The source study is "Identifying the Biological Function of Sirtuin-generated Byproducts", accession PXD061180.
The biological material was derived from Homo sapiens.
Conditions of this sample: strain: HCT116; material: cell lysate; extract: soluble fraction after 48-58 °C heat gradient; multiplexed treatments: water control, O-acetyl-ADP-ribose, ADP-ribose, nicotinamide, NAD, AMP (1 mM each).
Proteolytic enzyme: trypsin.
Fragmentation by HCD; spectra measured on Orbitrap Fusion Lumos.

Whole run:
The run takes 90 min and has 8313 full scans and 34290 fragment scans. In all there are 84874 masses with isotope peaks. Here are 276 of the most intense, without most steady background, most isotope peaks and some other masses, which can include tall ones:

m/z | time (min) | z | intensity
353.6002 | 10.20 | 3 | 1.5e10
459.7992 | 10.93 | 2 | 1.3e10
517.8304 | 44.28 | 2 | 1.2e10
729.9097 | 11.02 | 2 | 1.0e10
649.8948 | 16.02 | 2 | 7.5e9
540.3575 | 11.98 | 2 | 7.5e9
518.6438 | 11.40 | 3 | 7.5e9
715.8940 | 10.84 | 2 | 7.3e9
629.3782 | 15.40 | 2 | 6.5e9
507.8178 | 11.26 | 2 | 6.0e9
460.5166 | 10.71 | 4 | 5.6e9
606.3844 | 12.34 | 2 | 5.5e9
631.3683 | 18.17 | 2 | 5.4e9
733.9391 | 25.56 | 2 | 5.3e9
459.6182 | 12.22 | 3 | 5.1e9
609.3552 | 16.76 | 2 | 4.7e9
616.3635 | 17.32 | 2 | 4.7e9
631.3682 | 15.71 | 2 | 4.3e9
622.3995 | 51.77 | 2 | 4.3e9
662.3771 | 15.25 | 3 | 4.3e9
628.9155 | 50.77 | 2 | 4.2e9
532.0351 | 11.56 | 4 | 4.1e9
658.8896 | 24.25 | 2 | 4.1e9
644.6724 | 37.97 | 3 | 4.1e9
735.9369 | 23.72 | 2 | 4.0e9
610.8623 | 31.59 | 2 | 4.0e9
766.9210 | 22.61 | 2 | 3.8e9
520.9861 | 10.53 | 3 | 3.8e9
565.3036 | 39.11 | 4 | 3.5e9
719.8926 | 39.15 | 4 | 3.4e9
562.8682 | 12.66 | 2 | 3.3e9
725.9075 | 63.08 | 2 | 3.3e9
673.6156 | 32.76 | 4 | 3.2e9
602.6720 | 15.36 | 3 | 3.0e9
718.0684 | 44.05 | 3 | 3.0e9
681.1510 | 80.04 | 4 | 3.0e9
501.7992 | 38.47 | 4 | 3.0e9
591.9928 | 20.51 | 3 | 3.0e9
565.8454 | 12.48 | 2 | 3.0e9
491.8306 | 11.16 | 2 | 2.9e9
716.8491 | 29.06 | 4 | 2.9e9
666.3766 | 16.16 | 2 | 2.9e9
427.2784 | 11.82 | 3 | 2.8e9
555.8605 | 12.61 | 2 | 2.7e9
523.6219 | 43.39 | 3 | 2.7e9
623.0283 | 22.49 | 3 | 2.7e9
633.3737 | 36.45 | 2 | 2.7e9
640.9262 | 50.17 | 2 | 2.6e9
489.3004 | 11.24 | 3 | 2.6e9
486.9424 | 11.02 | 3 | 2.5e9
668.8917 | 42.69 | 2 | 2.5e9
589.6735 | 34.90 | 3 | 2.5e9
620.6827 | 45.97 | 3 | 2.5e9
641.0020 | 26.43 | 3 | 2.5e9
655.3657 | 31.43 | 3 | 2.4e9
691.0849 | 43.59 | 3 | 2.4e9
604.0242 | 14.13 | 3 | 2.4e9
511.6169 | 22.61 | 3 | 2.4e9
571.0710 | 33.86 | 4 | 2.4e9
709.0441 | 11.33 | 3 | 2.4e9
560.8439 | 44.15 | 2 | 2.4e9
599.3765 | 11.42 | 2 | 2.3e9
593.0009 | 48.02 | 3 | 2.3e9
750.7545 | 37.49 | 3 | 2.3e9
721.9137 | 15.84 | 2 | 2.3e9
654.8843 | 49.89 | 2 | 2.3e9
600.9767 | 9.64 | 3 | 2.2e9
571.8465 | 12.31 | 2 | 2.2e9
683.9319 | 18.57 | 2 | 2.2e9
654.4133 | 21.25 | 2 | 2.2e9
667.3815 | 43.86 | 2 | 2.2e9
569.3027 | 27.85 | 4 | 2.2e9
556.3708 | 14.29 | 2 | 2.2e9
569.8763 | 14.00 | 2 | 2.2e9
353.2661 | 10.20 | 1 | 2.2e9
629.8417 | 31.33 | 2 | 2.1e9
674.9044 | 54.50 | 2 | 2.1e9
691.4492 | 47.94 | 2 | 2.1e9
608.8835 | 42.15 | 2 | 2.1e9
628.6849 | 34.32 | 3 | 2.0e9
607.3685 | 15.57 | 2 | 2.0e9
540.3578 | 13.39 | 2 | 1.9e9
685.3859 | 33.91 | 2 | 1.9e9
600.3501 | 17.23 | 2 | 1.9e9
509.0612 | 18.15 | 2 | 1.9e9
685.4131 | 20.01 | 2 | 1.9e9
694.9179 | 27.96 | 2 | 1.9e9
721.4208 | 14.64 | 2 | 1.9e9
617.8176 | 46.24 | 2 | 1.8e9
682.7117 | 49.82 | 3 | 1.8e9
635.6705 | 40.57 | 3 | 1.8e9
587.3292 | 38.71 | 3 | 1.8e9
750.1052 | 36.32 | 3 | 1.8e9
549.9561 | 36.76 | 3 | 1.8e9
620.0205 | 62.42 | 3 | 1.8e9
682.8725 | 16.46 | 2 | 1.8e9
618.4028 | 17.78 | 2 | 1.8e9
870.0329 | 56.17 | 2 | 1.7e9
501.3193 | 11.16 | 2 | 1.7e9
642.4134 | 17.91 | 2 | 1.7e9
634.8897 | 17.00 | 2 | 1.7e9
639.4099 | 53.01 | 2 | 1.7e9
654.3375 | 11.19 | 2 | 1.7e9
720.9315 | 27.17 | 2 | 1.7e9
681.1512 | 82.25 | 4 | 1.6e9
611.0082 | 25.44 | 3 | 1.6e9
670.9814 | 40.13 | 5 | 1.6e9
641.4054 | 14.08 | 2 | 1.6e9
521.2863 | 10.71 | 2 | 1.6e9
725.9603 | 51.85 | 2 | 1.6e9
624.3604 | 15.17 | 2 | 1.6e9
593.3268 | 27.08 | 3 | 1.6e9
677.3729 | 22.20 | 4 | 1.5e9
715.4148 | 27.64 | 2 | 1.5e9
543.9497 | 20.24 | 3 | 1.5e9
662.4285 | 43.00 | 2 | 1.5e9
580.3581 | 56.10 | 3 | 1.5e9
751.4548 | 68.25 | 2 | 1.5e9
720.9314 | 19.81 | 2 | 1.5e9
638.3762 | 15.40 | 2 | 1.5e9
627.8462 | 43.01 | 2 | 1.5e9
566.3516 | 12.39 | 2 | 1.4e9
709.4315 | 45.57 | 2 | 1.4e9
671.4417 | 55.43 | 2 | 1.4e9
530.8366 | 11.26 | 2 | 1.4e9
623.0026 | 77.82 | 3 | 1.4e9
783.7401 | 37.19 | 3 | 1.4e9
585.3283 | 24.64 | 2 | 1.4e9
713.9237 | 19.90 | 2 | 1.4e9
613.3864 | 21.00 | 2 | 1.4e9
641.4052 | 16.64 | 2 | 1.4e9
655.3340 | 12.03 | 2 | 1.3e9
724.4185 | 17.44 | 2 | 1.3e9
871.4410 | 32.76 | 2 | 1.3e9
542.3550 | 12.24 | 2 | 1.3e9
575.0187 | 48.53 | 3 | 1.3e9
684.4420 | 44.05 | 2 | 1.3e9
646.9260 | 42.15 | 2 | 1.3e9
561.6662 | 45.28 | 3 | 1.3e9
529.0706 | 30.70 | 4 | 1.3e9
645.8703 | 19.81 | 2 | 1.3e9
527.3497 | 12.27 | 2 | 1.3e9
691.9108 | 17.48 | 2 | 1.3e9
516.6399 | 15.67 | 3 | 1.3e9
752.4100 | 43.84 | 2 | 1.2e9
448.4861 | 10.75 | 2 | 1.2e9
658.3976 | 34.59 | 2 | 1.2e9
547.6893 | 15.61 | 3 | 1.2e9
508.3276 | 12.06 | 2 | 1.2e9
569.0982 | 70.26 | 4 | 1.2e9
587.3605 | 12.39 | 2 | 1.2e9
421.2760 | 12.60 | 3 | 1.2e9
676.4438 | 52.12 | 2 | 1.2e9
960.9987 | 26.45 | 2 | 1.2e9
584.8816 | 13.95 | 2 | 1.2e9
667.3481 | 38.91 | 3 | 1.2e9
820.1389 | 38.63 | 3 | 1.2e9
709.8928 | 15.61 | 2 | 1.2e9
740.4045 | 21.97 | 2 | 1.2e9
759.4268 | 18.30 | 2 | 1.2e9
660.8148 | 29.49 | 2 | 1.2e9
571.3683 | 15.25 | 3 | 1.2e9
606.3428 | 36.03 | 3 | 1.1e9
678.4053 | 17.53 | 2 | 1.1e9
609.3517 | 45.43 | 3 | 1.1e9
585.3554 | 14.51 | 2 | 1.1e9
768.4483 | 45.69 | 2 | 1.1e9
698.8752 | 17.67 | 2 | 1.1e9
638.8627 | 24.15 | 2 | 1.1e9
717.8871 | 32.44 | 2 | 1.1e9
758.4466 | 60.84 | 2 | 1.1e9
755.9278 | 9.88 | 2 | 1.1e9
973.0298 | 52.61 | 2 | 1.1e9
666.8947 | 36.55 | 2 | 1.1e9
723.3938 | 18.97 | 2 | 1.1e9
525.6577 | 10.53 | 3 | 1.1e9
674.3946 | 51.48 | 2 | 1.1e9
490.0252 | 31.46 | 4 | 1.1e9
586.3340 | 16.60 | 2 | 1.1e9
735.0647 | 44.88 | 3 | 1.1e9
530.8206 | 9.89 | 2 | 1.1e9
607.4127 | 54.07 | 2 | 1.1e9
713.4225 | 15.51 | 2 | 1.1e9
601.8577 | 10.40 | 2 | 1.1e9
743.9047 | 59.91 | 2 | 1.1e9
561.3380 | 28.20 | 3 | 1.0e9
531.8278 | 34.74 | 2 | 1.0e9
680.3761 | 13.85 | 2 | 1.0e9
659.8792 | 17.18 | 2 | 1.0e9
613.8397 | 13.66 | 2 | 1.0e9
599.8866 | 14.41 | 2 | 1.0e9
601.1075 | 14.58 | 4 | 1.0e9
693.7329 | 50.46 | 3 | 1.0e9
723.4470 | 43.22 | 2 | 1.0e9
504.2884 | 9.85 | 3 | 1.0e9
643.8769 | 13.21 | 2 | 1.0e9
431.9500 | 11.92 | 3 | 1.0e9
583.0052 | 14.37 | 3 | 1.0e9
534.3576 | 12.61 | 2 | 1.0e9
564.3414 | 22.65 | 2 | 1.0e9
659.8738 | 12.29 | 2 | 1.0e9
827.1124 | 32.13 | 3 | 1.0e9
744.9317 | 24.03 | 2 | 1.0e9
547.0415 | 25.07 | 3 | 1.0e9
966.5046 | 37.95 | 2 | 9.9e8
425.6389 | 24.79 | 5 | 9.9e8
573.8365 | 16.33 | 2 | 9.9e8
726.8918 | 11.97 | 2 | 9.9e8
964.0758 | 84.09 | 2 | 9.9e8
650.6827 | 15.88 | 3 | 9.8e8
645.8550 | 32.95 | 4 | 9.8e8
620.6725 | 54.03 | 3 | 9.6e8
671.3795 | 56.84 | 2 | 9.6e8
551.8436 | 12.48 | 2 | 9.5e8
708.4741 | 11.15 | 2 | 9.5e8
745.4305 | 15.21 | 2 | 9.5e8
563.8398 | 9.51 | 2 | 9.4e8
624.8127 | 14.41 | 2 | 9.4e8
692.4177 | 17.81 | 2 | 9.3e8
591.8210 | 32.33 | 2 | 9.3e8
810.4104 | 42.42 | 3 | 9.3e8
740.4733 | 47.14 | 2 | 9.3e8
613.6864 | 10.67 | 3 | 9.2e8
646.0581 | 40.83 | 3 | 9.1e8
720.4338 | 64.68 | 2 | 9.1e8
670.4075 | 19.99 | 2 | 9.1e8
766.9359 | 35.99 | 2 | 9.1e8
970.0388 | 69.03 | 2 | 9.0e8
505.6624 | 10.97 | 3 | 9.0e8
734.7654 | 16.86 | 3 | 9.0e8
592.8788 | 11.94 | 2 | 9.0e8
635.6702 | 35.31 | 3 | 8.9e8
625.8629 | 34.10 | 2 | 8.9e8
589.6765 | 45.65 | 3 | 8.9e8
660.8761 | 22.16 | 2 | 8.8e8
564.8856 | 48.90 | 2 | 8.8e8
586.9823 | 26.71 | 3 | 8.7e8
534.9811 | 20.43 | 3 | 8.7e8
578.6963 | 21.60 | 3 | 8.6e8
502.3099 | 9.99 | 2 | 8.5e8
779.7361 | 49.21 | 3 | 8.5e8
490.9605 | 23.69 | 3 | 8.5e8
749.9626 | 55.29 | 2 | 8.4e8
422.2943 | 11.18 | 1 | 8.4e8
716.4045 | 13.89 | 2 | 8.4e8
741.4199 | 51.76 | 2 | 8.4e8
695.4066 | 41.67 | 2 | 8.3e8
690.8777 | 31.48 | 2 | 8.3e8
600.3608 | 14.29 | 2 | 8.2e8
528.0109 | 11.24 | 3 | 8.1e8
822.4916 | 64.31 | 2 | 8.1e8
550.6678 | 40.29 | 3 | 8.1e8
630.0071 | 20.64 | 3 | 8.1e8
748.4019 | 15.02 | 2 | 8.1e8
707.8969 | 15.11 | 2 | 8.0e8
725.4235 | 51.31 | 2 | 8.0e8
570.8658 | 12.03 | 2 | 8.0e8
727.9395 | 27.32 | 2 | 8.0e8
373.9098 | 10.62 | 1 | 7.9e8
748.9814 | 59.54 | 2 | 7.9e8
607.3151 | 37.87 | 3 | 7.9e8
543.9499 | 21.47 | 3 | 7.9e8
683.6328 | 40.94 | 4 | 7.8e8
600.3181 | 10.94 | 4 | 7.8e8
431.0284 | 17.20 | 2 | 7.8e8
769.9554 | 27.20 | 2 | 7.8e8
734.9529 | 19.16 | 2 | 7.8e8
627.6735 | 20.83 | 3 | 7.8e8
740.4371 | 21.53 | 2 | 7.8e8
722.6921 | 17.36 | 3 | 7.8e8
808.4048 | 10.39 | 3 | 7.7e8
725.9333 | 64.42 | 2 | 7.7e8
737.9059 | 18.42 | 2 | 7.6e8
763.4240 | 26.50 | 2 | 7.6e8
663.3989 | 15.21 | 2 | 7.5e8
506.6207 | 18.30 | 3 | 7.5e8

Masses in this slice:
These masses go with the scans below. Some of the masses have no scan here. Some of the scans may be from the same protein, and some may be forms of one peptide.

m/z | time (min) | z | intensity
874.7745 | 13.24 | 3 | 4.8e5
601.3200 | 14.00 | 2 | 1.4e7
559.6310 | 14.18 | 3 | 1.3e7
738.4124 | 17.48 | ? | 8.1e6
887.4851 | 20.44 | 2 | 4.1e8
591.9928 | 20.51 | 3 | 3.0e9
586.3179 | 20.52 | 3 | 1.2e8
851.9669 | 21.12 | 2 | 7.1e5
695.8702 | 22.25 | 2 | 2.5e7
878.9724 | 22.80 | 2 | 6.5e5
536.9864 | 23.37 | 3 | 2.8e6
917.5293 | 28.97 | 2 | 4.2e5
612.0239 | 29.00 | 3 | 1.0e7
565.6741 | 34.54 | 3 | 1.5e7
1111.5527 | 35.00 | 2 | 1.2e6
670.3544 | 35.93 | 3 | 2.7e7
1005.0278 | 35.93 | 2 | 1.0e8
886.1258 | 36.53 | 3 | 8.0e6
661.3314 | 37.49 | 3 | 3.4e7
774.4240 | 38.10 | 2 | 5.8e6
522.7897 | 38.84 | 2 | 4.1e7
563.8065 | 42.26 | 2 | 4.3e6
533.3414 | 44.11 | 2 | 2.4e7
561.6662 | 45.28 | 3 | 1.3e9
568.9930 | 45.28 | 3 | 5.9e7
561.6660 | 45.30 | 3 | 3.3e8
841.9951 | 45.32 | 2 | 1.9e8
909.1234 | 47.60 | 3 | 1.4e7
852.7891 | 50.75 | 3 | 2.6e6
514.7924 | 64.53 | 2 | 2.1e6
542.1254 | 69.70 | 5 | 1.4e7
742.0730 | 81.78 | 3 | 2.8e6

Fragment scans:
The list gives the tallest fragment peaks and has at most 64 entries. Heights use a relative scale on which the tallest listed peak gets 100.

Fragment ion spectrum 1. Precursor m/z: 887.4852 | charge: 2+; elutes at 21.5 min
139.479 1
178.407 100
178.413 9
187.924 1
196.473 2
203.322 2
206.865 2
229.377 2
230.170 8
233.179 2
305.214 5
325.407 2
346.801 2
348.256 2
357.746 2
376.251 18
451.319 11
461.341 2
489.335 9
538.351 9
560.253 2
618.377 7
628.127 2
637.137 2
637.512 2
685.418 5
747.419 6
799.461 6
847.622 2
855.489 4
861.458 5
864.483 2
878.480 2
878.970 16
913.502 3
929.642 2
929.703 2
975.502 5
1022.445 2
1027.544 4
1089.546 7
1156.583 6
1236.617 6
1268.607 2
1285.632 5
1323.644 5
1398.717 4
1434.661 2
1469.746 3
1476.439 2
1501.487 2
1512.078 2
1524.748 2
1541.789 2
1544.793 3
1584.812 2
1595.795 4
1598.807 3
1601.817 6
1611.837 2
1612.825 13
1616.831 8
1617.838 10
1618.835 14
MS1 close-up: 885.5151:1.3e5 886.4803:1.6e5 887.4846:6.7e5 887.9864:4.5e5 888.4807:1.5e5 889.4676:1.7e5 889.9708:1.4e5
Annotated peaks: 305.21 tag ion, 348.26 a1, 376.25 b1, 451.32 y1, 461.34 a2, 489.34 b2, 538.35 y2, 618.38 b3, 685.42 y3, 747.42 b4, 799.46 y4, 861.46 b5, 878.48 precursor-H2O++, 878.97 precursor-NH3++, 913.50 y5, 975.50 b6, 1027.54 y6, 1089.55 b7, 1156.58 y7, 1236.62 b8, 1268.61 y8-NH3, 1285.63 y8, 1323.64 b9, 1398.72 y9
Possible sequences:
  (+304.21)-AIEENNNFSK(+304.21) (confidence 65%)
  (+304.21)-ALEENNNFSK(+304.21) (confidence 30%)
I/L variants: identical fragment masses.
Source protein: Stathmin (STMN1, P16949) (or a close relative)

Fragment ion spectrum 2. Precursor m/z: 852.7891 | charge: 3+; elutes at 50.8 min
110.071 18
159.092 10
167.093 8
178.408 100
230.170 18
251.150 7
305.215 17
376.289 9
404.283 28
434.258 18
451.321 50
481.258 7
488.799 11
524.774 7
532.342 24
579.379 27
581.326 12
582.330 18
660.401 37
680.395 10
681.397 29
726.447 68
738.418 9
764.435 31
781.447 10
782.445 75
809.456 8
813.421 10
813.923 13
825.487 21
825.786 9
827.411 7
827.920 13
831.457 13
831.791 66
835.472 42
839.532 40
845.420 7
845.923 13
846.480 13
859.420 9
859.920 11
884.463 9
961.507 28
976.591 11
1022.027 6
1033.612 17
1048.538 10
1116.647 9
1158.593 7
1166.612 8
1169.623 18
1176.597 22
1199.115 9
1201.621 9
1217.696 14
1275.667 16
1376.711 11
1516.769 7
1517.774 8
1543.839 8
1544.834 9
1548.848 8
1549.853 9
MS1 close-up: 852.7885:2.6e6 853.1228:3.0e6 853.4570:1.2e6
Annotated peaks: 110.07 Imm-H, 159.09 Imm-W, 305.22 tag ion, 376.29 a1, 404.28 b1, 451.32 y1, 488.80 y5++, 532.34 b2, 579.38 y2, 660.40 b3, 726.45 y3, 831.46 precursor-CH4SO+++, 839.53 y4, 846.48 b4, 859.42 b12++, 859.92 b12++ iso1, 961.51 b5, 976.59 y5, 1033.61 y6, 1048.54 b6, 1116.65 y7-CH4SO, 1158.59 b7-H2O, 1176.60 b7, 1217.70 y8-CH4SO, 1275.67 b8, 1376.71 b9, 1516.77 b11-CH4SO, 1517.77 b11-CH4SO iso1
Possible sequences:
  (+304.21)-VQQWDSQVTM(+15.99)GHLFQK(+304.21) (confidence 99%)
Source protein: Active breakpoint cluster region-related protein (ABR, Q12979)

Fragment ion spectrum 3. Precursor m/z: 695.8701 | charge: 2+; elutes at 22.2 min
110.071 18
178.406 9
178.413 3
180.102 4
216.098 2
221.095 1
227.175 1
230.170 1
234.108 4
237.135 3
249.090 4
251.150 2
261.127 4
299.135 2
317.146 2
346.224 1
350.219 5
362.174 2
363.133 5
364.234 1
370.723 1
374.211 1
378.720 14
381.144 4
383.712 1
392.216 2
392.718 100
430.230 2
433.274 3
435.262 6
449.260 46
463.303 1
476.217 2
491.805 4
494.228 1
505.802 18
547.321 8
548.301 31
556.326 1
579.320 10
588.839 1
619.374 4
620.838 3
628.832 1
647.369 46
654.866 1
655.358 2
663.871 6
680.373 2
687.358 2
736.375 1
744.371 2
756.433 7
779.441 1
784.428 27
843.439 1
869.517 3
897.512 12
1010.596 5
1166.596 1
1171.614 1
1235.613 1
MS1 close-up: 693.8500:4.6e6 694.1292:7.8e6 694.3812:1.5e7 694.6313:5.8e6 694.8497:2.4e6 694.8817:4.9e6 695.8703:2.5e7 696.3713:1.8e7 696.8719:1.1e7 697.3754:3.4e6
Annotated peaks: 110.07 Imm-H, 216.10 y2-H2O, 221.10 int(M(+15.99)T-CO), 227.18 int(LL), 234.11 y2, 237.14 int(VH), 249.09 int(M(+15.99)T), 251.15 int(HL), 261.13 int(LM(+15.99)), 317.15 y3-CH4SO, 350.22 int(VHL), 362.17 int(LM(+15.99)T), 363.13 y3-H2O, 364.23 int(HLL), 374.21 int(LLM(+15.99)), 381.14 y3, 383.71 b4-H2O++, 392.72 b4++, 430.23 y4-CH4SO, 433.27 b1, 449.26 b5++, 463.30 int(VHLL), 476.22 y4-H2O, 494.23 y4, 505.80 b6++, 548.30 b2, 579.32 b7++, 619.37 a3, 620.84 b8-H2O++, 647.37 b3, 663.87 precursor-CH4SO++, 680.37 y6-CH4SO, 687.36 precursor-NH3++, 744.37 y6, 756.43 a4, 779.44 y7-CH4SO, 784.43 b4, 843.44 y7, 869.52 a5, 897.51 b5, 1010.60 b6
Possible sequences:
  (+304.21)-QDVHLLM(+15.99)TN (confidence 99%)
Source protein: AP-1 complex subunit gamma-1 (AP1G1, O43747)

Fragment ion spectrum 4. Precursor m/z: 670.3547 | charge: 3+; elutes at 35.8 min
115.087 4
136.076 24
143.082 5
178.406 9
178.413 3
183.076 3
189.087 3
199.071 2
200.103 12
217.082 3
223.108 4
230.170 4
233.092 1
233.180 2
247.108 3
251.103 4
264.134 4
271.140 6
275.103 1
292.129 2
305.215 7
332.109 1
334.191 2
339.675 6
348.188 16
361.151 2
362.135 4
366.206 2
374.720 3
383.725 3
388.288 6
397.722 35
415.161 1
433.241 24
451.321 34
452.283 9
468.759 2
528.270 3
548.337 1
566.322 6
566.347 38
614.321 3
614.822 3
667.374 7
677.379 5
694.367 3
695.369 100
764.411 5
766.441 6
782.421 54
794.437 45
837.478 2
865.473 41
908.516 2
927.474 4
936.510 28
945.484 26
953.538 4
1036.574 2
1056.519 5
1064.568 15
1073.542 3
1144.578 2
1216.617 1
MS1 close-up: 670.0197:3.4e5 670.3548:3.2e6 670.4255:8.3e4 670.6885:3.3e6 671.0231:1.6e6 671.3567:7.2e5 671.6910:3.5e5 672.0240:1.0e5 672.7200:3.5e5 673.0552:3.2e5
Annotated peaks: 115.09 int(AA-CO), 136.08 Imm-Y, 143.08 int(AA), 189.09 int(SE-CO), 199.07 int(SE-H2O), 200.10 int(AQ), 217.08 int(SE), 223.11 int(YS-CO), 233.09 int(YS-H2O), 251.10 int(YS), 264.13 int(QY-CO), 271.14 int(AAQ), 292.13 int(QY), 305.22 tag ion, 332.11 int(SED), 451.32 y1, 452.28 b1, 528.27 y6-H2O++, 548.34 y2-H2O, 566.32 b2, 566.35 y2, 667.37 a3, 677.38 y3-H2O, 695.37 b3, 764.41 y4-H2O, 766.44 a4, 782.42 y4, 794.44 b4, 837.48 a5, 865.47 b5, 908.52 a6, 927.47 y5-H2O, 936.51 b6, 945.48 y5, 1036.57 a7, 1056.52 y6-NH3, 1064.57 b7, 1073.54 y6, 1144.58 y7
Possible sequences:
  (+304.21)-FNEVAAQYSEDK(+304.21) (confidence 99%)
Source protein: Peptidyl-prolyl cis-trans isomerase NIMA-interacting 4 (PIN4, Q9Y237)

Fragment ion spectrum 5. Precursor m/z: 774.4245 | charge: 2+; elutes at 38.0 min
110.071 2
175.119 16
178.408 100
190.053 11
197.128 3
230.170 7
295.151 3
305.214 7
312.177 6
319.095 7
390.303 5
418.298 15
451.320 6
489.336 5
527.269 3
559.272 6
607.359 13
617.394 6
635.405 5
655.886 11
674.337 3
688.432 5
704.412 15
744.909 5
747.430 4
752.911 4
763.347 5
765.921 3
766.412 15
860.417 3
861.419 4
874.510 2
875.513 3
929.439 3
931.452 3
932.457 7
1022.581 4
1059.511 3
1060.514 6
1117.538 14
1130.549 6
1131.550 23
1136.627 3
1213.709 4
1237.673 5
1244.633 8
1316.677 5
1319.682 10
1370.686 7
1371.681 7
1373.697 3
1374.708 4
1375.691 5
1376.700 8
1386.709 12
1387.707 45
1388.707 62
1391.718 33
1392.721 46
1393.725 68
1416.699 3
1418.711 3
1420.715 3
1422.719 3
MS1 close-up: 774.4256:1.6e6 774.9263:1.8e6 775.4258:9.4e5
Annotated peaks: 110.07 Imm-H, 175.12 y1, 295.15 y2-NH3, 305.21 tag ion, 312.18 y2, 390.30 a1, 418.30 b1, 489.34 b2, 527.27 y4, 617.39 b3, 674.34 y5, 688.43 b4, 860.42 y6, 874.51 b5, 931.45 y7, 1059.51 y8, 1130.55 y9
Possible sequences:
  (+304.21)-LAQAWFNTHR (confidence 90%)
Source protein: PAT complex subunit CCDC47 (CCDC47, Q96A33)

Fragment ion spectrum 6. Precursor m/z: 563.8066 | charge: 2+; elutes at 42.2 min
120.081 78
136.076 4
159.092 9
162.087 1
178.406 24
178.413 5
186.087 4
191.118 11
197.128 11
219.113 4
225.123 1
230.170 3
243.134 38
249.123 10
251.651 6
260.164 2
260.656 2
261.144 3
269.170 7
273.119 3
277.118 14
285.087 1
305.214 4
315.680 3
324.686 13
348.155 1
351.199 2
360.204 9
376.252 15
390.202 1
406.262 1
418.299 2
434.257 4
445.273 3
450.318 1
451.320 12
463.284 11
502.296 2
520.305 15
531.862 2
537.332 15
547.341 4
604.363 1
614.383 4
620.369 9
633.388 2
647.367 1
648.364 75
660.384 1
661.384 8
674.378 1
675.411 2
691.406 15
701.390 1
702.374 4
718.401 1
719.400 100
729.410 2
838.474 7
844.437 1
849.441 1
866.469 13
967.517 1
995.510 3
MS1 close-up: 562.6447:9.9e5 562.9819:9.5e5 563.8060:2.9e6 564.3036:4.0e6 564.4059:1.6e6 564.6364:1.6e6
Annotated peaks: 120.08 Imm-F, 186.09 int(GQ), 191.12 int(AF-CO), 219.11 int(AF), 243.13 y2-H2O, 249.12 int(FE-CO), 261.14 y2, 273.12 int(SGQ), 277.12 int(FE), 305.21 tag ion, 348.16 int(AFE), 376.25 b1, 390.20 y3-H2O, 445.27 b2-H2O, 463.28 b2, 502.30 b3-H2O, 520.31 b3, 620.37 a4, 648.36 b4, 691.41 a5, 701.39 b5-H2O, 702.37 b5-NH3, 719.40 b5, 838.47 a6, 849.44 b6-NH3, 866.47 b6, 967.52 a7, 995.51 b7
Possible sequences:
  (+304.21)-ASGQAFEL (confidence 99%)
Source protein: Stathmin (STMN1, P16949) (or a close relative)

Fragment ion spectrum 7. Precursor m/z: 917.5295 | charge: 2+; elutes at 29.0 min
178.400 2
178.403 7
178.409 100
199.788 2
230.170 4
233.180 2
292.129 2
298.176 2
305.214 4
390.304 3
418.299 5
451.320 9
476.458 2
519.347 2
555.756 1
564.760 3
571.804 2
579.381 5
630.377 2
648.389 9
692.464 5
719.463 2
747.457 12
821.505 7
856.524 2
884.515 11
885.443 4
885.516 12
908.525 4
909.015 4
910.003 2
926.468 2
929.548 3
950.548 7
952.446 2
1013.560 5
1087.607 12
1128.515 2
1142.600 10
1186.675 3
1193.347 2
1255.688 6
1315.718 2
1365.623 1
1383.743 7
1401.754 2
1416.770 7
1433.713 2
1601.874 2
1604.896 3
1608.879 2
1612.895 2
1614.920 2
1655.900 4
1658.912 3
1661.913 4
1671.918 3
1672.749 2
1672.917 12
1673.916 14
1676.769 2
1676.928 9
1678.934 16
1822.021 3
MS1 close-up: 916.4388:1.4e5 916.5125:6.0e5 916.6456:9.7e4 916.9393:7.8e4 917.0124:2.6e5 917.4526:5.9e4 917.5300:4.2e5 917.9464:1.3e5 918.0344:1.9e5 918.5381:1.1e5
Annotated peaks: 305.21 tag ion, 390.30 a1, 418.30 b1, 451.32 y1, 519.35 b2, 571.80 b7++, 579.38 y2, 630.38 b3-H2O, 648.39 b3, 692.46 y3, 719.46 a4, 747.46 b4, 821.51 y4, 856.52 a5, 884.52 b5, 885.52 b5 iso1, 908.53 precursor-H2O++, 909.02 precursor-NH3++, 950.55 y5, 1013.56 b6, 1087.61 y6, 1142.60 b7, 1186.68 y7, 1255.69 b8, 1315.72 y8, 1383.74 b9, 1416.77 y9
Possible sequences:
  (+304.21)-LTEVHEELQK(+304.21) (confidence 99%)
Source protein: Protein Hook homolog 1 (HOOK1, Q9UJC3)

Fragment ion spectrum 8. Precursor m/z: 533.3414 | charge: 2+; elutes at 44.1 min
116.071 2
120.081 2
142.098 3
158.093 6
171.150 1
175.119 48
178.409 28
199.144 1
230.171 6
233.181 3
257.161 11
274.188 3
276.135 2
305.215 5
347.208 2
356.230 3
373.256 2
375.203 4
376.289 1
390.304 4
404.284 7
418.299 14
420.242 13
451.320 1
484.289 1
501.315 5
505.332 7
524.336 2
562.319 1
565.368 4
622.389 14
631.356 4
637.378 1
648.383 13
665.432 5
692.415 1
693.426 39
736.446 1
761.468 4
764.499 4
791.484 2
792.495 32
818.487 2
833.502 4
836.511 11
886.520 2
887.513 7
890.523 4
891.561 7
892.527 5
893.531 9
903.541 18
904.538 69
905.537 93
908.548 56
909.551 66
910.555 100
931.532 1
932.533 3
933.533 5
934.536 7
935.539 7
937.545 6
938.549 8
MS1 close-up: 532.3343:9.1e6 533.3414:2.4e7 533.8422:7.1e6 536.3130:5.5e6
Annotated peaks: 120.08 Imm-F, 158.09 y1-NH3, 175.12 y1, 257.16 y2-NH3, 274.19 y2, 276.14 int(FGA), 305.22 tag ion, 356.23 y3-NH3, 373.26 y3, 375.20 int(FGAV), 390.30 a1, 418.30 b1, 484.29 y5-NH3, 501.32 y5, 524.34 precursor-H2O++, 565.37 b2, 622.39 b3, 631.36 y6-NH3, 648.38 y6, 665.43 a4, 693.43 b4, 764.50 a5, 792.50 b5, 891.56 b6
Possible sequences:
  (+304.21)-LFGAVVR (confidence 99%)
Source protein: BTB/POZ domain-containing protein 1 (BTBD1, Q9H0C5)

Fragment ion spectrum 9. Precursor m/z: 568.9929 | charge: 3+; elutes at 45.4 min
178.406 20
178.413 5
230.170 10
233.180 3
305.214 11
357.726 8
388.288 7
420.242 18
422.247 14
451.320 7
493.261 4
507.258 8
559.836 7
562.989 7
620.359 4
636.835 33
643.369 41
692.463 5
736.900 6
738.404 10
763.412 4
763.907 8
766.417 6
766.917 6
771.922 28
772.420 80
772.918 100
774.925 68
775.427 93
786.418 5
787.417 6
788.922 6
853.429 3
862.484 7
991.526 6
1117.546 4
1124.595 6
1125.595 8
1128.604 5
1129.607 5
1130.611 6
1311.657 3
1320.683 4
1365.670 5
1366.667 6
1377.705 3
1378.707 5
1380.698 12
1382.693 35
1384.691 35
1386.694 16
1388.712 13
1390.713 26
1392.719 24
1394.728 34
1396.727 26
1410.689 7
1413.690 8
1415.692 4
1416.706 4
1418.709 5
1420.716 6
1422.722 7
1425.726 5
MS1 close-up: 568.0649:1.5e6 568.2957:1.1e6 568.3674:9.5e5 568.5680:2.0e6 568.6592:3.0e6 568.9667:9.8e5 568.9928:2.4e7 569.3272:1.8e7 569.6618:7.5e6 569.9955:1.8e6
Annotated peaks: 305.21 tag ion, 420.24 b1, 422.25 y4++, 451.32 y1, 562.99 precursor-H2O+++, 620.36 b3, 643.37 y8++, 692.46 y3, 862.48 b5
Possible sequences:
  (+304.21)-DLSLEEIQK(+304.21) + a sodium ion in place of a proton (+21.982 Da) (site open) (confidence 25%)
Source protein: Stathmin (STMN1, P16949) (or a close relative), if the peptide is right

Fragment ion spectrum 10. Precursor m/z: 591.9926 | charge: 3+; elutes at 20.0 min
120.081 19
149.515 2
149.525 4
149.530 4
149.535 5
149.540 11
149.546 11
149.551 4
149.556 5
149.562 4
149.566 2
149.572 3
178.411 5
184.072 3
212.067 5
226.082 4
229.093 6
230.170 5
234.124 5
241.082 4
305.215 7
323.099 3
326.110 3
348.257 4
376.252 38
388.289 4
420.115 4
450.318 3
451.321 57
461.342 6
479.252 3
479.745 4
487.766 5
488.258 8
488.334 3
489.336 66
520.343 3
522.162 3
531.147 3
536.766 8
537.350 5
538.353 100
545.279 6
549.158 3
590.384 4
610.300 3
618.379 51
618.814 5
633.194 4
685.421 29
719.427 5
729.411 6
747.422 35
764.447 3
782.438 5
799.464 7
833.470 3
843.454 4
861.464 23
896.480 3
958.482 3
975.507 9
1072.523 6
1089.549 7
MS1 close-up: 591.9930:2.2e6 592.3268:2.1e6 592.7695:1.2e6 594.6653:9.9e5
Annotated peaks: 120.08 Imm-F, 229.09 int(NN), 305.22 tag ion, 348.26 a1, 376.25 b1, 451.32 y1, 461.34 a2, 489.34 b2, 520.34 y2-H2O, 538.35 y2, 590.38 a3, 618.38 b3, 685.42 y3, 719.43 a4, 729.41 b4-H2O, 747.42 b4, 782.44 y4-NH3, 799.46 y4, 833.47 a5, 843.45 b5-H2O, 861.46 b5, 896.48 y5-NH3, 958.48 b6-NH3, 975.51 b6, 1072.52 b7-NH3, 1089.55 b7
Possible sequences:
  (+304.21)-AIEENNNFSK(+304.21) (confidence 65%)
  (+304.21)-ALEENNNFSK(+304.21) (confidence 30%)
I/L variants: identical fragment masses.
Source protein: Stathmin (STMN1, P16949) (or a close relative)

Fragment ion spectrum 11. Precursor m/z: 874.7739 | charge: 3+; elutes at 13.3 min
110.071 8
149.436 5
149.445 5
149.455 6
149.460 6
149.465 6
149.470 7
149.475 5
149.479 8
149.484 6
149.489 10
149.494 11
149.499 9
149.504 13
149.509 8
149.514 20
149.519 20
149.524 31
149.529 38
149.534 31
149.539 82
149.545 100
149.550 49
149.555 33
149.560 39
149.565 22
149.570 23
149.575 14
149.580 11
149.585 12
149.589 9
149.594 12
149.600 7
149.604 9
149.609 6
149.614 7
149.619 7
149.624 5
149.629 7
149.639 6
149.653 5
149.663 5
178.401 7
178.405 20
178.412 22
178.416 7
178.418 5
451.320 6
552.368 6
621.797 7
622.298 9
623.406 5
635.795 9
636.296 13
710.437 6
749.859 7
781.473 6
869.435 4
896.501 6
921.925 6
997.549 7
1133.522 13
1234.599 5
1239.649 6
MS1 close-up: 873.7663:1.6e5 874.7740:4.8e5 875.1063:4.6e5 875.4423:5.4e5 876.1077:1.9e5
Annotated peaks: 110.07 Imm-H, 451.32 y1, 552.37 y2, 623.41 y3, 635.80 b8++, 636.30 b8++ iso1, 710.44 y4, 781.47 y5, 896.50 y6, 997.55 y7, 1133.52 b7, 1239.65 y9
Possible sequences:
  (+304.21)-C(+57.02)SQVQQ(-17.03)DHLNQTDASATK(+304.21) (confidence 15%)
  (+304.21)-C(+57.02)SQ(-17.03)VQQDHLNQTDASATK(+304.21) (confidence 10%)
  (+304.21)-C(+57.02)SQVQ(-17.03)QDHLNQTDASATK(+304.21) (confidence 10%)
The site of the modification is ambiguous.
Source protein: Protein Hook homolog 1 (HOOK1, Q9UJC3), if the peptide is right

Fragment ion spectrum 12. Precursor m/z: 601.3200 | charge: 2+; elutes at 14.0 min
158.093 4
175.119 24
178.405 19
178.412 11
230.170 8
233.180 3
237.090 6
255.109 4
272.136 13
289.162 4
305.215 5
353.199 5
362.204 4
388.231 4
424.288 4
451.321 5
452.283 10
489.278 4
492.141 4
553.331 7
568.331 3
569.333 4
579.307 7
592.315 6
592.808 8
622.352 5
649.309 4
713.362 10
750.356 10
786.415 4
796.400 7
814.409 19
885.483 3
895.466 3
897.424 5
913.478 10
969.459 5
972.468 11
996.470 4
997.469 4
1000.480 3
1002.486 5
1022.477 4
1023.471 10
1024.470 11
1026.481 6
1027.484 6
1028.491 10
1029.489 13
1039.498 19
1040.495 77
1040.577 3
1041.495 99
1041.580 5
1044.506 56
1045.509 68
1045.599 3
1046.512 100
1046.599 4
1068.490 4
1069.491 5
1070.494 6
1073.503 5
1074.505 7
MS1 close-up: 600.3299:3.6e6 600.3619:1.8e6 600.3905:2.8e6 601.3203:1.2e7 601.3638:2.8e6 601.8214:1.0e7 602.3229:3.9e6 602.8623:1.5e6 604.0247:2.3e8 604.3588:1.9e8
Annotated peaks: 158.09 y1-NH3, 175.12 y1, 272.14 y2-NH3, 289.16 y2, 305.22 tag ion, 388.23 y3, 424.29 a1, 452.28 b1, 489.28 y4, 553.33 b2, 592.32 precursor-H2O++, 592.81 precursor-NH3++, 649.31 y5, 713.36 b3, 750.36 y6, 786.42 a4, 796.40 b4-H2O, 814.41 b4, 885.48 a5, 895.47 b5-H2O, 913.48 b5
Possible sequences:
  (+304.21)-FTC(+57.02)TVNR (confidence 99%)
Source protein: AP-1 complex subunit gamma-1 (AP1G1, O43747)

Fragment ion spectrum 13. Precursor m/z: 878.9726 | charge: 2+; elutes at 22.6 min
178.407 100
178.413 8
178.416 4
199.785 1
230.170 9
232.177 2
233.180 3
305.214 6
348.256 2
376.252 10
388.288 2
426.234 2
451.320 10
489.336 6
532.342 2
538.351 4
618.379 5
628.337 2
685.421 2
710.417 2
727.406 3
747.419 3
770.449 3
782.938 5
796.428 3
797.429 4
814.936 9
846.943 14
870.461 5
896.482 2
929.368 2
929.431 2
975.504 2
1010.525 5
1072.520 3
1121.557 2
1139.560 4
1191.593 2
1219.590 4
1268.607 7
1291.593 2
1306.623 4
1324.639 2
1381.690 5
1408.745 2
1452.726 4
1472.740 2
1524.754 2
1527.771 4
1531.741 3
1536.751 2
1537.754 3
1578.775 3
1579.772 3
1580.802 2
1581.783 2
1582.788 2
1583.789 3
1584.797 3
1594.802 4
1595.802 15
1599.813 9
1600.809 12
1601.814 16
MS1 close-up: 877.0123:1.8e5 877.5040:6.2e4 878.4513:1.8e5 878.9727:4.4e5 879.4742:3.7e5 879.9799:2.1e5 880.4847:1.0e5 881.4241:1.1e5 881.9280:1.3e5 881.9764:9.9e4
Annotated peaks: 305.21 tag ion, 348.26 a1, 376.25 b1, 451.32 y1, 489.34 b2, 538.35 y2, 618.38 b3, 685.42 y3, 747.42 b4, 870.46 precursor-NH3++, 896.48 y5, 975.50 b6, 1010.53 y6, 1072.52 b7, 1121.56 y7-H2O, 1139.56 y7, 1191.59 a8, 1219.59 b8, 1268.61 y8, 1306.62 b9, 1381.69 y9
Possible sequences:
  (+304.21)-AIEENNN(-17.03)FSK(+304.21) (confidence 50%)
  (+304.21)-ALEENNN(-17.03)FSK(+304.21) (confidence 20%)
I/L variants: identical fragment masses.
Source protein: Stathmin (STMN1, P16949) (or a close relative), if the peptide is right

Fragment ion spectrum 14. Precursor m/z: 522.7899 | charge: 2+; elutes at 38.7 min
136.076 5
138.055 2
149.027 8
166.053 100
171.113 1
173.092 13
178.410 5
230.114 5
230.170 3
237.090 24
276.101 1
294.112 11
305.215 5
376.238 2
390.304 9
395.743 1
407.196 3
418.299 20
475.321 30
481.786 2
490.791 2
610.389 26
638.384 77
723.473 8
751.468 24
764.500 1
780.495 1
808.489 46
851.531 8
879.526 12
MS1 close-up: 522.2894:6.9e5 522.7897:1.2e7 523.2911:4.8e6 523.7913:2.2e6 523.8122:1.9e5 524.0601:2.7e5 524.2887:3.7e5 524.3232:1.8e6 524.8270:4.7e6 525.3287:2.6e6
Annotated peaks: 136.08 Imm-Y, 166.05 y1, 171.11 int(LG), 173.09 y2-CH4SO, 230.11 y3-CH4SO, 237.09 y2, 276.10 y3-H2O, 294.11 y3, 305.22 tag ion, 390.30 a1, 407.20 y4, 418.30 b1, 475.32 b2, 490.79 precursor-CH4SO++, 610.39 a3, 638.38 b3, 723.47 a4, 751.47 b4, 780.50 a5, 808.49 b5, 851.53 a6, 879.53 b6
Possible sequences:
  (+304.21)-IGYLGAM(+15.99) (confidence 99%)
Source protein: AP-1 complex subunit gamma-1 (AP1G1, O43747)

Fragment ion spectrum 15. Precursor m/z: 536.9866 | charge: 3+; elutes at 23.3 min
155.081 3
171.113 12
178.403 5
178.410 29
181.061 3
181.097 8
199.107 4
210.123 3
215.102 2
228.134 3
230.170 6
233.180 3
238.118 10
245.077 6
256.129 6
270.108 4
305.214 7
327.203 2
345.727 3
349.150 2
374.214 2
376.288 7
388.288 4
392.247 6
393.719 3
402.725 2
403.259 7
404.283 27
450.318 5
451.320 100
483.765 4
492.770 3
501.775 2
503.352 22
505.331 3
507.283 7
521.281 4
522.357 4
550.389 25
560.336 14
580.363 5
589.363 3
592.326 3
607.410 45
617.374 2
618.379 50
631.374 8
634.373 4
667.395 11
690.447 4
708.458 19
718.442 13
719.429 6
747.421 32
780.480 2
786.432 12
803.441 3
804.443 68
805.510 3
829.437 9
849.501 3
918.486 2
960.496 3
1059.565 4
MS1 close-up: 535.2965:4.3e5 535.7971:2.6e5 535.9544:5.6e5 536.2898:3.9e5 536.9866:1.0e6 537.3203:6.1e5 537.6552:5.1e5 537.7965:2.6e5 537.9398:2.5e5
Annotated peaks: 155.08 int(GP), 171.11 int(PT-CO), 181.10 int(PT-H2O), 199.11 int(PT), 215.10 int(VD), 238.12 int(GPT-H2O), 245.08 int(DE), 256.13 int(GPT), 305.21 tag ion, 345.73 y4-H2O++, 376.29 a1, 403.26 y5++, 404.28 b1, 451.32 y1, 503.35 b2, 550.39 y2, 607.41 y3, 618.38 b3, 690.45 y4-H2O, 708.46 y4, 719.43 a4, 747.42 b4, 786.43 b5-H2O, 804.44 b5, 805.51 y5, 1059.57 b8
Possible sequences:
  (+304.21)-VVDEGPTGVK(+304.21) (confidence 99%)
Source protein: Monocarboxylate transporter 4 (SLC16A3, O15427)

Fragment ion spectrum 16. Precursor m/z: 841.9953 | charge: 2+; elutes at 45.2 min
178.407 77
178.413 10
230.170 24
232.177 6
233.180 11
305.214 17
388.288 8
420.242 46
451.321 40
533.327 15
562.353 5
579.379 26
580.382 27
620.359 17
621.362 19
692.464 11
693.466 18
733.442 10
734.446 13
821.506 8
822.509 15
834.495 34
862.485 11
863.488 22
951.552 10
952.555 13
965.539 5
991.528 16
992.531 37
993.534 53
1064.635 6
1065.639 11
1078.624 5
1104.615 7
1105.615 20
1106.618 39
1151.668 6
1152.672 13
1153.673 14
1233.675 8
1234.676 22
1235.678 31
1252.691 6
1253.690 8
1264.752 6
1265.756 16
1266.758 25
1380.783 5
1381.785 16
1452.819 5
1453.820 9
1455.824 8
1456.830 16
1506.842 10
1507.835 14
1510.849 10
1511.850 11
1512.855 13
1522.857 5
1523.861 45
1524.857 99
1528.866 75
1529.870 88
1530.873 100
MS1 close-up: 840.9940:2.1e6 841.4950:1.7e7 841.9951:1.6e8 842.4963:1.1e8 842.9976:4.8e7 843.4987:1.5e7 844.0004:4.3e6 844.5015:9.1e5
Annotated peaks: 305.21 tag ion, 420.24 b1, 451.32 y1, 533.33 b2, 562.35 y2-NH3, 579.38 y2, 620.36 b3, 692.46 y3, 733.44 b4, 821.51 y4, 834.50 a5, 862.49 b5, 991.53 b6, 1104.62 b7
Possible sequences:
  (+304.21)-DLSLEEIQK(+304.21) (confidence 99%)
Source protein: Stathmin (STMN1, P16949) (or a close relative)

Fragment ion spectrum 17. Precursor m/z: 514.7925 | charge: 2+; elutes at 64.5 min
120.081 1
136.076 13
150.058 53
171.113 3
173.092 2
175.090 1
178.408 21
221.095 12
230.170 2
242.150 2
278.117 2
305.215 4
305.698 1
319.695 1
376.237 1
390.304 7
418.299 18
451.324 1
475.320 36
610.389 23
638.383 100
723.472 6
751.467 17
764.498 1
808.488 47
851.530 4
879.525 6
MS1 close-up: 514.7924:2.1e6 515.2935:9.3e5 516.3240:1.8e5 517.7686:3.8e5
Compared with scan 14, this peptide measures about 15.99 Da lighter. The peaks in common include scan 14's b1, b2, b3, b4, b5 and b6. Shifted by that mass: that scan's y1 to 150.06, y2 to 221.10, y3 to 278.12.
Annotated peaks: 136.08 Imm-Y, 150.06 y1, 171.11 int(LG), 221.10 y2, 242.15 int(LGA), 278.12 y3, 305.22 tag ion, 390.30 a1, 418.30 b1, 475.32 b2, 610.39 a3, 638.38 b3, 723.47 a4, 751.47 b4, 808.49 b5, 851.53 a6, 879.53 b6
Possible sequences:
  (+304.21)-IGYLGAM (confidence 99%)
Source protein: AP-1 complex subunit gamma-1 (AP1G1, O43747)

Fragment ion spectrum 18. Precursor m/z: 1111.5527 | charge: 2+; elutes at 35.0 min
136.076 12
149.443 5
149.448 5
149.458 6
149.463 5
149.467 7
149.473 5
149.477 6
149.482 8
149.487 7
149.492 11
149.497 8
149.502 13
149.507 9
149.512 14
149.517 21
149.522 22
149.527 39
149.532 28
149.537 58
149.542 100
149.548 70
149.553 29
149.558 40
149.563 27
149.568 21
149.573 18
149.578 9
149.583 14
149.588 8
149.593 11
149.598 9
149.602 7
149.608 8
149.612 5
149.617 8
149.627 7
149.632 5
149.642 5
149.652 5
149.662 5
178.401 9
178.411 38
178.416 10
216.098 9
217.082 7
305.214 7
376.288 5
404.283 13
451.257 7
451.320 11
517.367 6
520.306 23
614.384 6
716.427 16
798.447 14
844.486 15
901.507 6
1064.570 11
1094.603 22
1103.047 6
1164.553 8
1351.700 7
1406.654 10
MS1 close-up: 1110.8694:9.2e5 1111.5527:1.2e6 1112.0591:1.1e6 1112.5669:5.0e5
Annotated peaks: 136.08 Imm-Y, 305.21 tag ion, 376.29 a1, 404.28 b1, 451.32 y1, 517.37 b2, 614.38 y2, 798.45 y3-H2O, 1103.05 precursor-NH3++, 1164.55 b7, 1406.65 b9
Possible sequences:
  (+304.21)-VLNEEC(+57.02)DQNW(+15.99)YK(+304.21) (confidence 40%)
Source protein: Growth factor receptor-bound protein 2 (GRB2, P62993), if the peptide is right

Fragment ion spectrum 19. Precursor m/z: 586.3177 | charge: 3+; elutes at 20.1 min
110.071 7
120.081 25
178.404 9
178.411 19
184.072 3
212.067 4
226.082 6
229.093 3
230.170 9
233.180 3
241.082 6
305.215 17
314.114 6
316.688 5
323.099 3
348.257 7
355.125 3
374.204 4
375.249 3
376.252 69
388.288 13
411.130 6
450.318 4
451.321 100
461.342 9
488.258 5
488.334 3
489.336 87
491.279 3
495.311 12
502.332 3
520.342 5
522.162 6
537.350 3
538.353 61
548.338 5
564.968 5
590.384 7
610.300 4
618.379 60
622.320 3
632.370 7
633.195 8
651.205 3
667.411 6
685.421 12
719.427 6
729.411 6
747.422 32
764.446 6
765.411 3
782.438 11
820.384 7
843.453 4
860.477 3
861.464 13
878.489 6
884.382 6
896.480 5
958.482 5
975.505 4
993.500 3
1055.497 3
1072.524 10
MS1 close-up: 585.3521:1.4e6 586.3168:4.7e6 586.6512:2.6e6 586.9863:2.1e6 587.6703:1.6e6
Annotated peaks: 120.08 Imm-F, 184.07 int(NN(-17.03)-CO), 212.07 int(NN(-17.03)), 229.09 int(NN), 305.22 tag ion, 348.26 a1, 376.25 b1, 451.32 y1, 461.34 a2, 489.34 b2, 520.34 y2-H2O, 538.35 y2, 590.38 a3, 618.38 b3, 667.41 y3-H2O, 685.42 y3, 719.43 a4, 729.41 b4-H2O, 747.42 b4, 765.41 y4-NH3, 782.44 y4, 843.45 b5-H2O, 861.46 b5, 896.48 y5, 958.48 b6-NH3, 975.51 b6, 993.50 y6-NH3, 1055.50 b7-NH3, 1072.52 b7
Possible sequences:
  (+304.21)-AIEENNN(-17.03)FSK(+304.21) (confidence 55%)
  (+304.21)-ALEENNN(-17.03)FSK(+304.21) (confidence 20%)
I/L variants: identical fragment masses.
Source protein: Stathmin (STMN1, P16949) (or a close relative), if the peptide is right

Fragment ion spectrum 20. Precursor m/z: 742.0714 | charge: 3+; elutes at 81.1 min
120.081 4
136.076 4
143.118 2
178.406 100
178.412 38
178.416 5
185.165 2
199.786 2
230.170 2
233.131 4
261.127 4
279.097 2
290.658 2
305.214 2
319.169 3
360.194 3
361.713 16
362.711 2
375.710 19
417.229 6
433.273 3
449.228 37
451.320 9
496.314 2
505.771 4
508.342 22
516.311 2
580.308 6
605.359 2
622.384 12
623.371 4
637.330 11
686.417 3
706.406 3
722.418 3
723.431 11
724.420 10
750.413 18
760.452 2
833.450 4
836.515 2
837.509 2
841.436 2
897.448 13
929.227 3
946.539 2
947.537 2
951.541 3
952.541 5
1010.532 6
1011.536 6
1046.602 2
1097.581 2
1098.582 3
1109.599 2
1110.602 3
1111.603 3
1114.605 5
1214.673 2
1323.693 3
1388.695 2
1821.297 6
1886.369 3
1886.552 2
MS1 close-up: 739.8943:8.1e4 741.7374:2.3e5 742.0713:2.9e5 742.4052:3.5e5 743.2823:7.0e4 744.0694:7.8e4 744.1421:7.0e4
Annotated peaks: no ion series assigned
Possible sequences: no peptide assigned

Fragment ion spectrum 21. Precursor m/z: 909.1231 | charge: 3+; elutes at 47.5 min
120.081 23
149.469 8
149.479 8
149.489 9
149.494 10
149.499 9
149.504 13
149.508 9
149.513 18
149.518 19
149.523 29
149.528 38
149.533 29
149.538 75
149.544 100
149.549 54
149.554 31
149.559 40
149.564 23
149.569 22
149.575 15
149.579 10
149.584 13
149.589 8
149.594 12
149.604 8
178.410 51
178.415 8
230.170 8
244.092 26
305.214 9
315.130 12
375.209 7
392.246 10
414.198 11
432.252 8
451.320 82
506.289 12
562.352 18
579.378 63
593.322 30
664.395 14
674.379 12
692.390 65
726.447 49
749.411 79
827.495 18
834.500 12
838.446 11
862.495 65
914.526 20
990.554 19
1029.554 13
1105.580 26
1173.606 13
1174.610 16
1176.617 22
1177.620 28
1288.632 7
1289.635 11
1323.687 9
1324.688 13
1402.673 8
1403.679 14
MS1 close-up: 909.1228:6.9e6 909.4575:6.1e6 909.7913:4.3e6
Annotated peaks: 120.08 Imm-F, 244.09 int(QD), 305.21 tag ion, 315.13 int(QDA), 392.25 b1, 414.20 int(GIQD), 451.32 y1, 506.29 b2, 562.35 y2-NH3, 579.38 y2, 593.32 b3, 664.40 a4, 674.38 b4-H2O, 692.39 b4, 726.45 y3, 749.41 b5, 827.50 y4, 834.50 a6, 862.50 b6, 914.53 y5, 990.55 b7, 1029.55 y6, 1105.58 b8, 1173.61 y8, 1174.61 y8 iso1, 1176.62 b9, 1177.62 b9 iso1, 1288.63 y9, 1289.64 y9 iso1, 1323.69 b10, 1324.69 b10 iso1, 1402.67 y10
Possible sequences:
  (+304.21)-SNSVGIQDAFNDGSDSTFQK(+304.21) (confidence 99%)
Source protein: AT-rich interactive domain-containing protein 1A (ARID1A, O14497)

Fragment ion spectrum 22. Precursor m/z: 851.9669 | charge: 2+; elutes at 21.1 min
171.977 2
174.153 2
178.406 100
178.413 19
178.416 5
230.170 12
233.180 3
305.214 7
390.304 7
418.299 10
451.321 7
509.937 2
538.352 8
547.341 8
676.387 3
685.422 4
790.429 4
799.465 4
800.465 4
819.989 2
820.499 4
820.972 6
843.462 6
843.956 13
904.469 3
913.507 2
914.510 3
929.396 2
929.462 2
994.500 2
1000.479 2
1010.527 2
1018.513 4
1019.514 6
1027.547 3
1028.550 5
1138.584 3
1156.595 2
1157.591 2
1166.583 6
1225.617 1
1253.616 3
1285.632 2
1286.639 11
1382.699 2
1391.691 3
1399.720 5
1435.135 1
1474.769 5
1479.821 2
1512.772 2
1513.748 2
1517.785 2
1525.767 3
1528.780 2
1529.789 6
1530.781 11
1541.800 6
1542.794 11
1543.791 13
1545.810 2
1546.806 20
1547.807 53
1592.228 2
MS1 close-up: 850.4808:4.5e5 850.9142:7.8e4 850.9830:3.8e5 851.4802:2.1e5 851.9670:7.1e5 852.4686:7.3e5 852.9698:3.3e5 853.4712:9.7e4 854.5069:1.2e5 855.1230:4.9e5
Annotated peaks: 305.21 tag ion, 390.30 a1, 418.30 b1, 451.32 y1, 538.35 y2, 547.34 b2, 676.39 b3, 685.42 y3, 790.43 b4, 799.47 y4, 843.46 precursor-NH3++, 904.47 b5, 913.51 y5, 914.51 y5 iso1, 1010.53 y6-NH3, 1018.51 b6, 1027.55 y6, 1138.58 y7-H2O, 1156.60 y7, 1285.63 y8
Possible sequences:
  (+304.21)-IEENNNFSK(+304.21) (confidence 70%)
  (+304.21)-LEENNNFSK(+304.21) (confidence 25%)
I/L variants: identical fragment masses.
Source protein: Stathmin (STMN1, P16949) (or a close relative)

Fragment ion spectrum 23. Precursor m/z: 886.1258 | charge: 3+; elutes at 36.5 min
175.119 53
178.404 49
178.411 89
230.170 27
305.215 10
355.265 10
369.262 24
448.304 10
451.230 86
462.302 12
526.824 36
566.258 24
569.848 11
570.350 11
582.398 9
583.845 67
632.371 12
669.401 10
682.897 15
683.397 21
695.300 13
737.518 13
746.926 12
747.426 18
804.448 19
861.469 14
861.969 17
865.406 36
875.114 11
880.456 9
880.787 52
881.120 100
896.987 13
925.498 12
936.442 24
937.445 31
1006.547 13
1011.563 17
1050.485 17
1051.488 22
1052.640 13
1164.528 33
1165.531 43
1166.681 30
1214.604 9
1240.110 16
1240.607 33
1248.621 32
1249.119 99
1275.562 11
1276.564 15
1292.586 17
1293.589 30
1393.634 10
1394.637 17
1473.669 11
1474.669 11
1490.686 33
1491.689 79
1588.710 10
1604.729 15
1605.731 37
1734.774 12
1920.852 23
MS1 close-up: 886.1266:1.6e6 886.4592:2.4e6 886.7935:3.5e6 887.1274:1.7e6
Annotated peaks: 175.12 y1, 305.22 tag ion, 369.26 b1++, 451.23 y3, 462.30 b2++, 526.82 b3++, 566.26 y4, 583.85 b4++, 632.37 b5++, 682.90 b6++, 683.40 b6++ iso1, 695.30 y5, 737.52 b1, 746.93 b7++, 747.43 b7++ iso1, 865.41 y7, 880.46 precursor-NH3+++, 936.44 y8, 1050.49 y9, 1051.49 y9 iso1, 1052.64 b3, 1164.53 y10, 1165.53 y10 iso1, 1166.68 b4, 1275.56 y11-NH3, 1276.56 y11-NH3 iso1, 1292.59 y11, 1393.63 y12, 1473.67 y13-NH3, 1474.67 y13-NH3 iso1, 1490.69 y13, 1604.73 y14
Possible sequences:
  (+304.21)-K(+304.21)WENPTQNNAGLEDFER (confidence 99%)
Source protein: cAMP-dependent protein kinase catalytic subunit beta (PRKACB, P22694)

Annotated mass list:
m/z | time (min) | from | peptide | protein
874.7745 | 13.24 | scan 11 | (+304.21)-C(+57.02)SQVQQ(-17.03)DHLNQTDASATK(+304.21) (only a guess) | HOOK1, if the peptide is right
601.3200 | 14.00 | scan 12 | (+304.21)-FTC(+57.02)TVNR | AP1G1
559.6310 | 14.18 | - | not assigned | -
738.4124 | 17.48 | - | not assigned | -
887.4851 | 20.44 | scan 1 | (+304.21)-AIEENNNFSK(+304.21) (I or L uncertain) | STMN1 (or a close relative)
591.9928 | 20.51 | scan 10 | (+304.21)-AIEENNNFSK(+304.21) (I or L uncertain) | STMN1 (or a close relative)
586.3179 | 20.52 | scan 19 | (+304.21)-AIEENNN(-17.03)FSK(+304.21) (uncertain) | STMN1 (or a close relative), if the peptide is right
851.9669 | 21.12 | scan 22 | (+304.21)-IEENNNFSK(+304.21) (I or L uncertain) | STMN1 (or a close relative)
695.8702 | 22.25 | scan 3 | (+304.21)-QDVHLLM(+15.99)TN | AP1G1
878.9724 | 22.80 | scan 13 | (+304.21)-AIEENNN(-17.03)FSK(+304.21) (uncertain) | STMN1 (or a close relative), if the peptide is right
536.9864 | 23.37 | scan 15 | (+304.21)-VVDEGPTGVK(+304.21) | SLC16A3
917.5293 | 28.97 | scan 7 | (+304.21)-LTEVHEELQK(+304.21) | HOOK1
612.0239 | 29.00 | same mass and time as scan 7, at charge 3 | (+304.21)-LTEVHEELQK(+304.21) | HOOK1
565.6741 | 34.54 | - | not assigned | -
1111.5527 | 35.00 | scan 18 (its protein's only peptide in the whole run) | (+304.21)-VLNEEC(+57.02)DQNW(+15.99)YK(+304.21) (only a guess) | GRB2, if the peptide is right (rests on one peptide)
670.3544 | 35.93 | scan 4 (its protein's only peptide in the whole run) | (+304.21)-FNEVAAQYSEDK(+304.21) | PIN4 (rests on one peptide)
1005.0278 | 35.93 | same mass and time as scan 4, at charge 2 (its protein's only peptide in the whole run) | (+304.21)-FNEVAAQYSEDK(+304.21) | PIN4 (rests on one peptide)
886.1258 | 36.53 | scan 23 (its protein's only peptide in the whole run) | (+304.21)-K(+304.21)WENPTQNNAGLEDFER | PRKACB (rests on one peptide)
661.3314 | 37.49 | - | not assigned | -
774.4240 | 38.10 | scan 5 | (+304.21)-LAQAWFNTHR | CCDC47
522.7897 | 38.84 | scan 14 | (+304.21)-IGYLGAM(+15.99) | AP1G1
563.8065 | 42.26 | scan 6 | (+304.21)-ASGQAFEL | STMN1 (or a close relative)
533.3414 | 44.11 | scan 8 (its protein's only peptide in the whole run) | (+304.21)-LFGAVVR | BTBD1 (rests on one peptide)
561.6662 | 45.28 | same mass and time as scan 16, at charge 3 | (+304.21)-DLSLEEIQK(+304.21) | STMN1 (or a close relative)
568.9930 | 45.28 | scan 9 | (+304.21)-DLSLEEIQK(+304.21) plus a sodium ion in place of a proton (+21.982 Da), site not determined (only a guess) | STMN1 (or a close relative), if the peptide is right
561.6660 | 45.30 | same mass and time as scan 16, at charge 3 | (+304.21)-DLSLEEIQK(+304.21) | STMN1 (or a close relative)
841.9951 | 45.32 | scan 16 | (+304.21)-DLSLEEIQK(+304.21) | STMN1 (or a close relative)
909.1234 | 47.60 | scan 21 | (+304.21)-SNSVGIQDAFNDGSDSTFQK(+304.21) | ARID1A
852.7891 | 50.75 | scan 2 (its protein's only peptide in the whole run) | (+304.21)-VQQWDSQVTM(+15.99)GHLFQK(+304.21) | ABR (rests on one peptide)
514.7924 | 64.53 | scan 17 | (+304.21)-IGYLGAM | AP1G1
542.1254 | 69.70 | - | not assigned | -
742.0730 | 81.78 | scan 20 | not assigned | -

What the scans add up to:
- Scans 1, 6, 10, 16 and 22: 4 peptides of Stathmin (STMN1, P16949). These scans cover residues 15-22, 44-52 and 86-95 of its 149 residues. Each could also come from a close relative. Scans 9, 13 and 19 may belong here too.
- Scans 3, 12, 14 and 17: 3 peptides of AP-1 complex subunit gamma-1 (AP1G1, O43747). These scans cover residues 84-90, 97-105 and 537-543 of its 822 residues.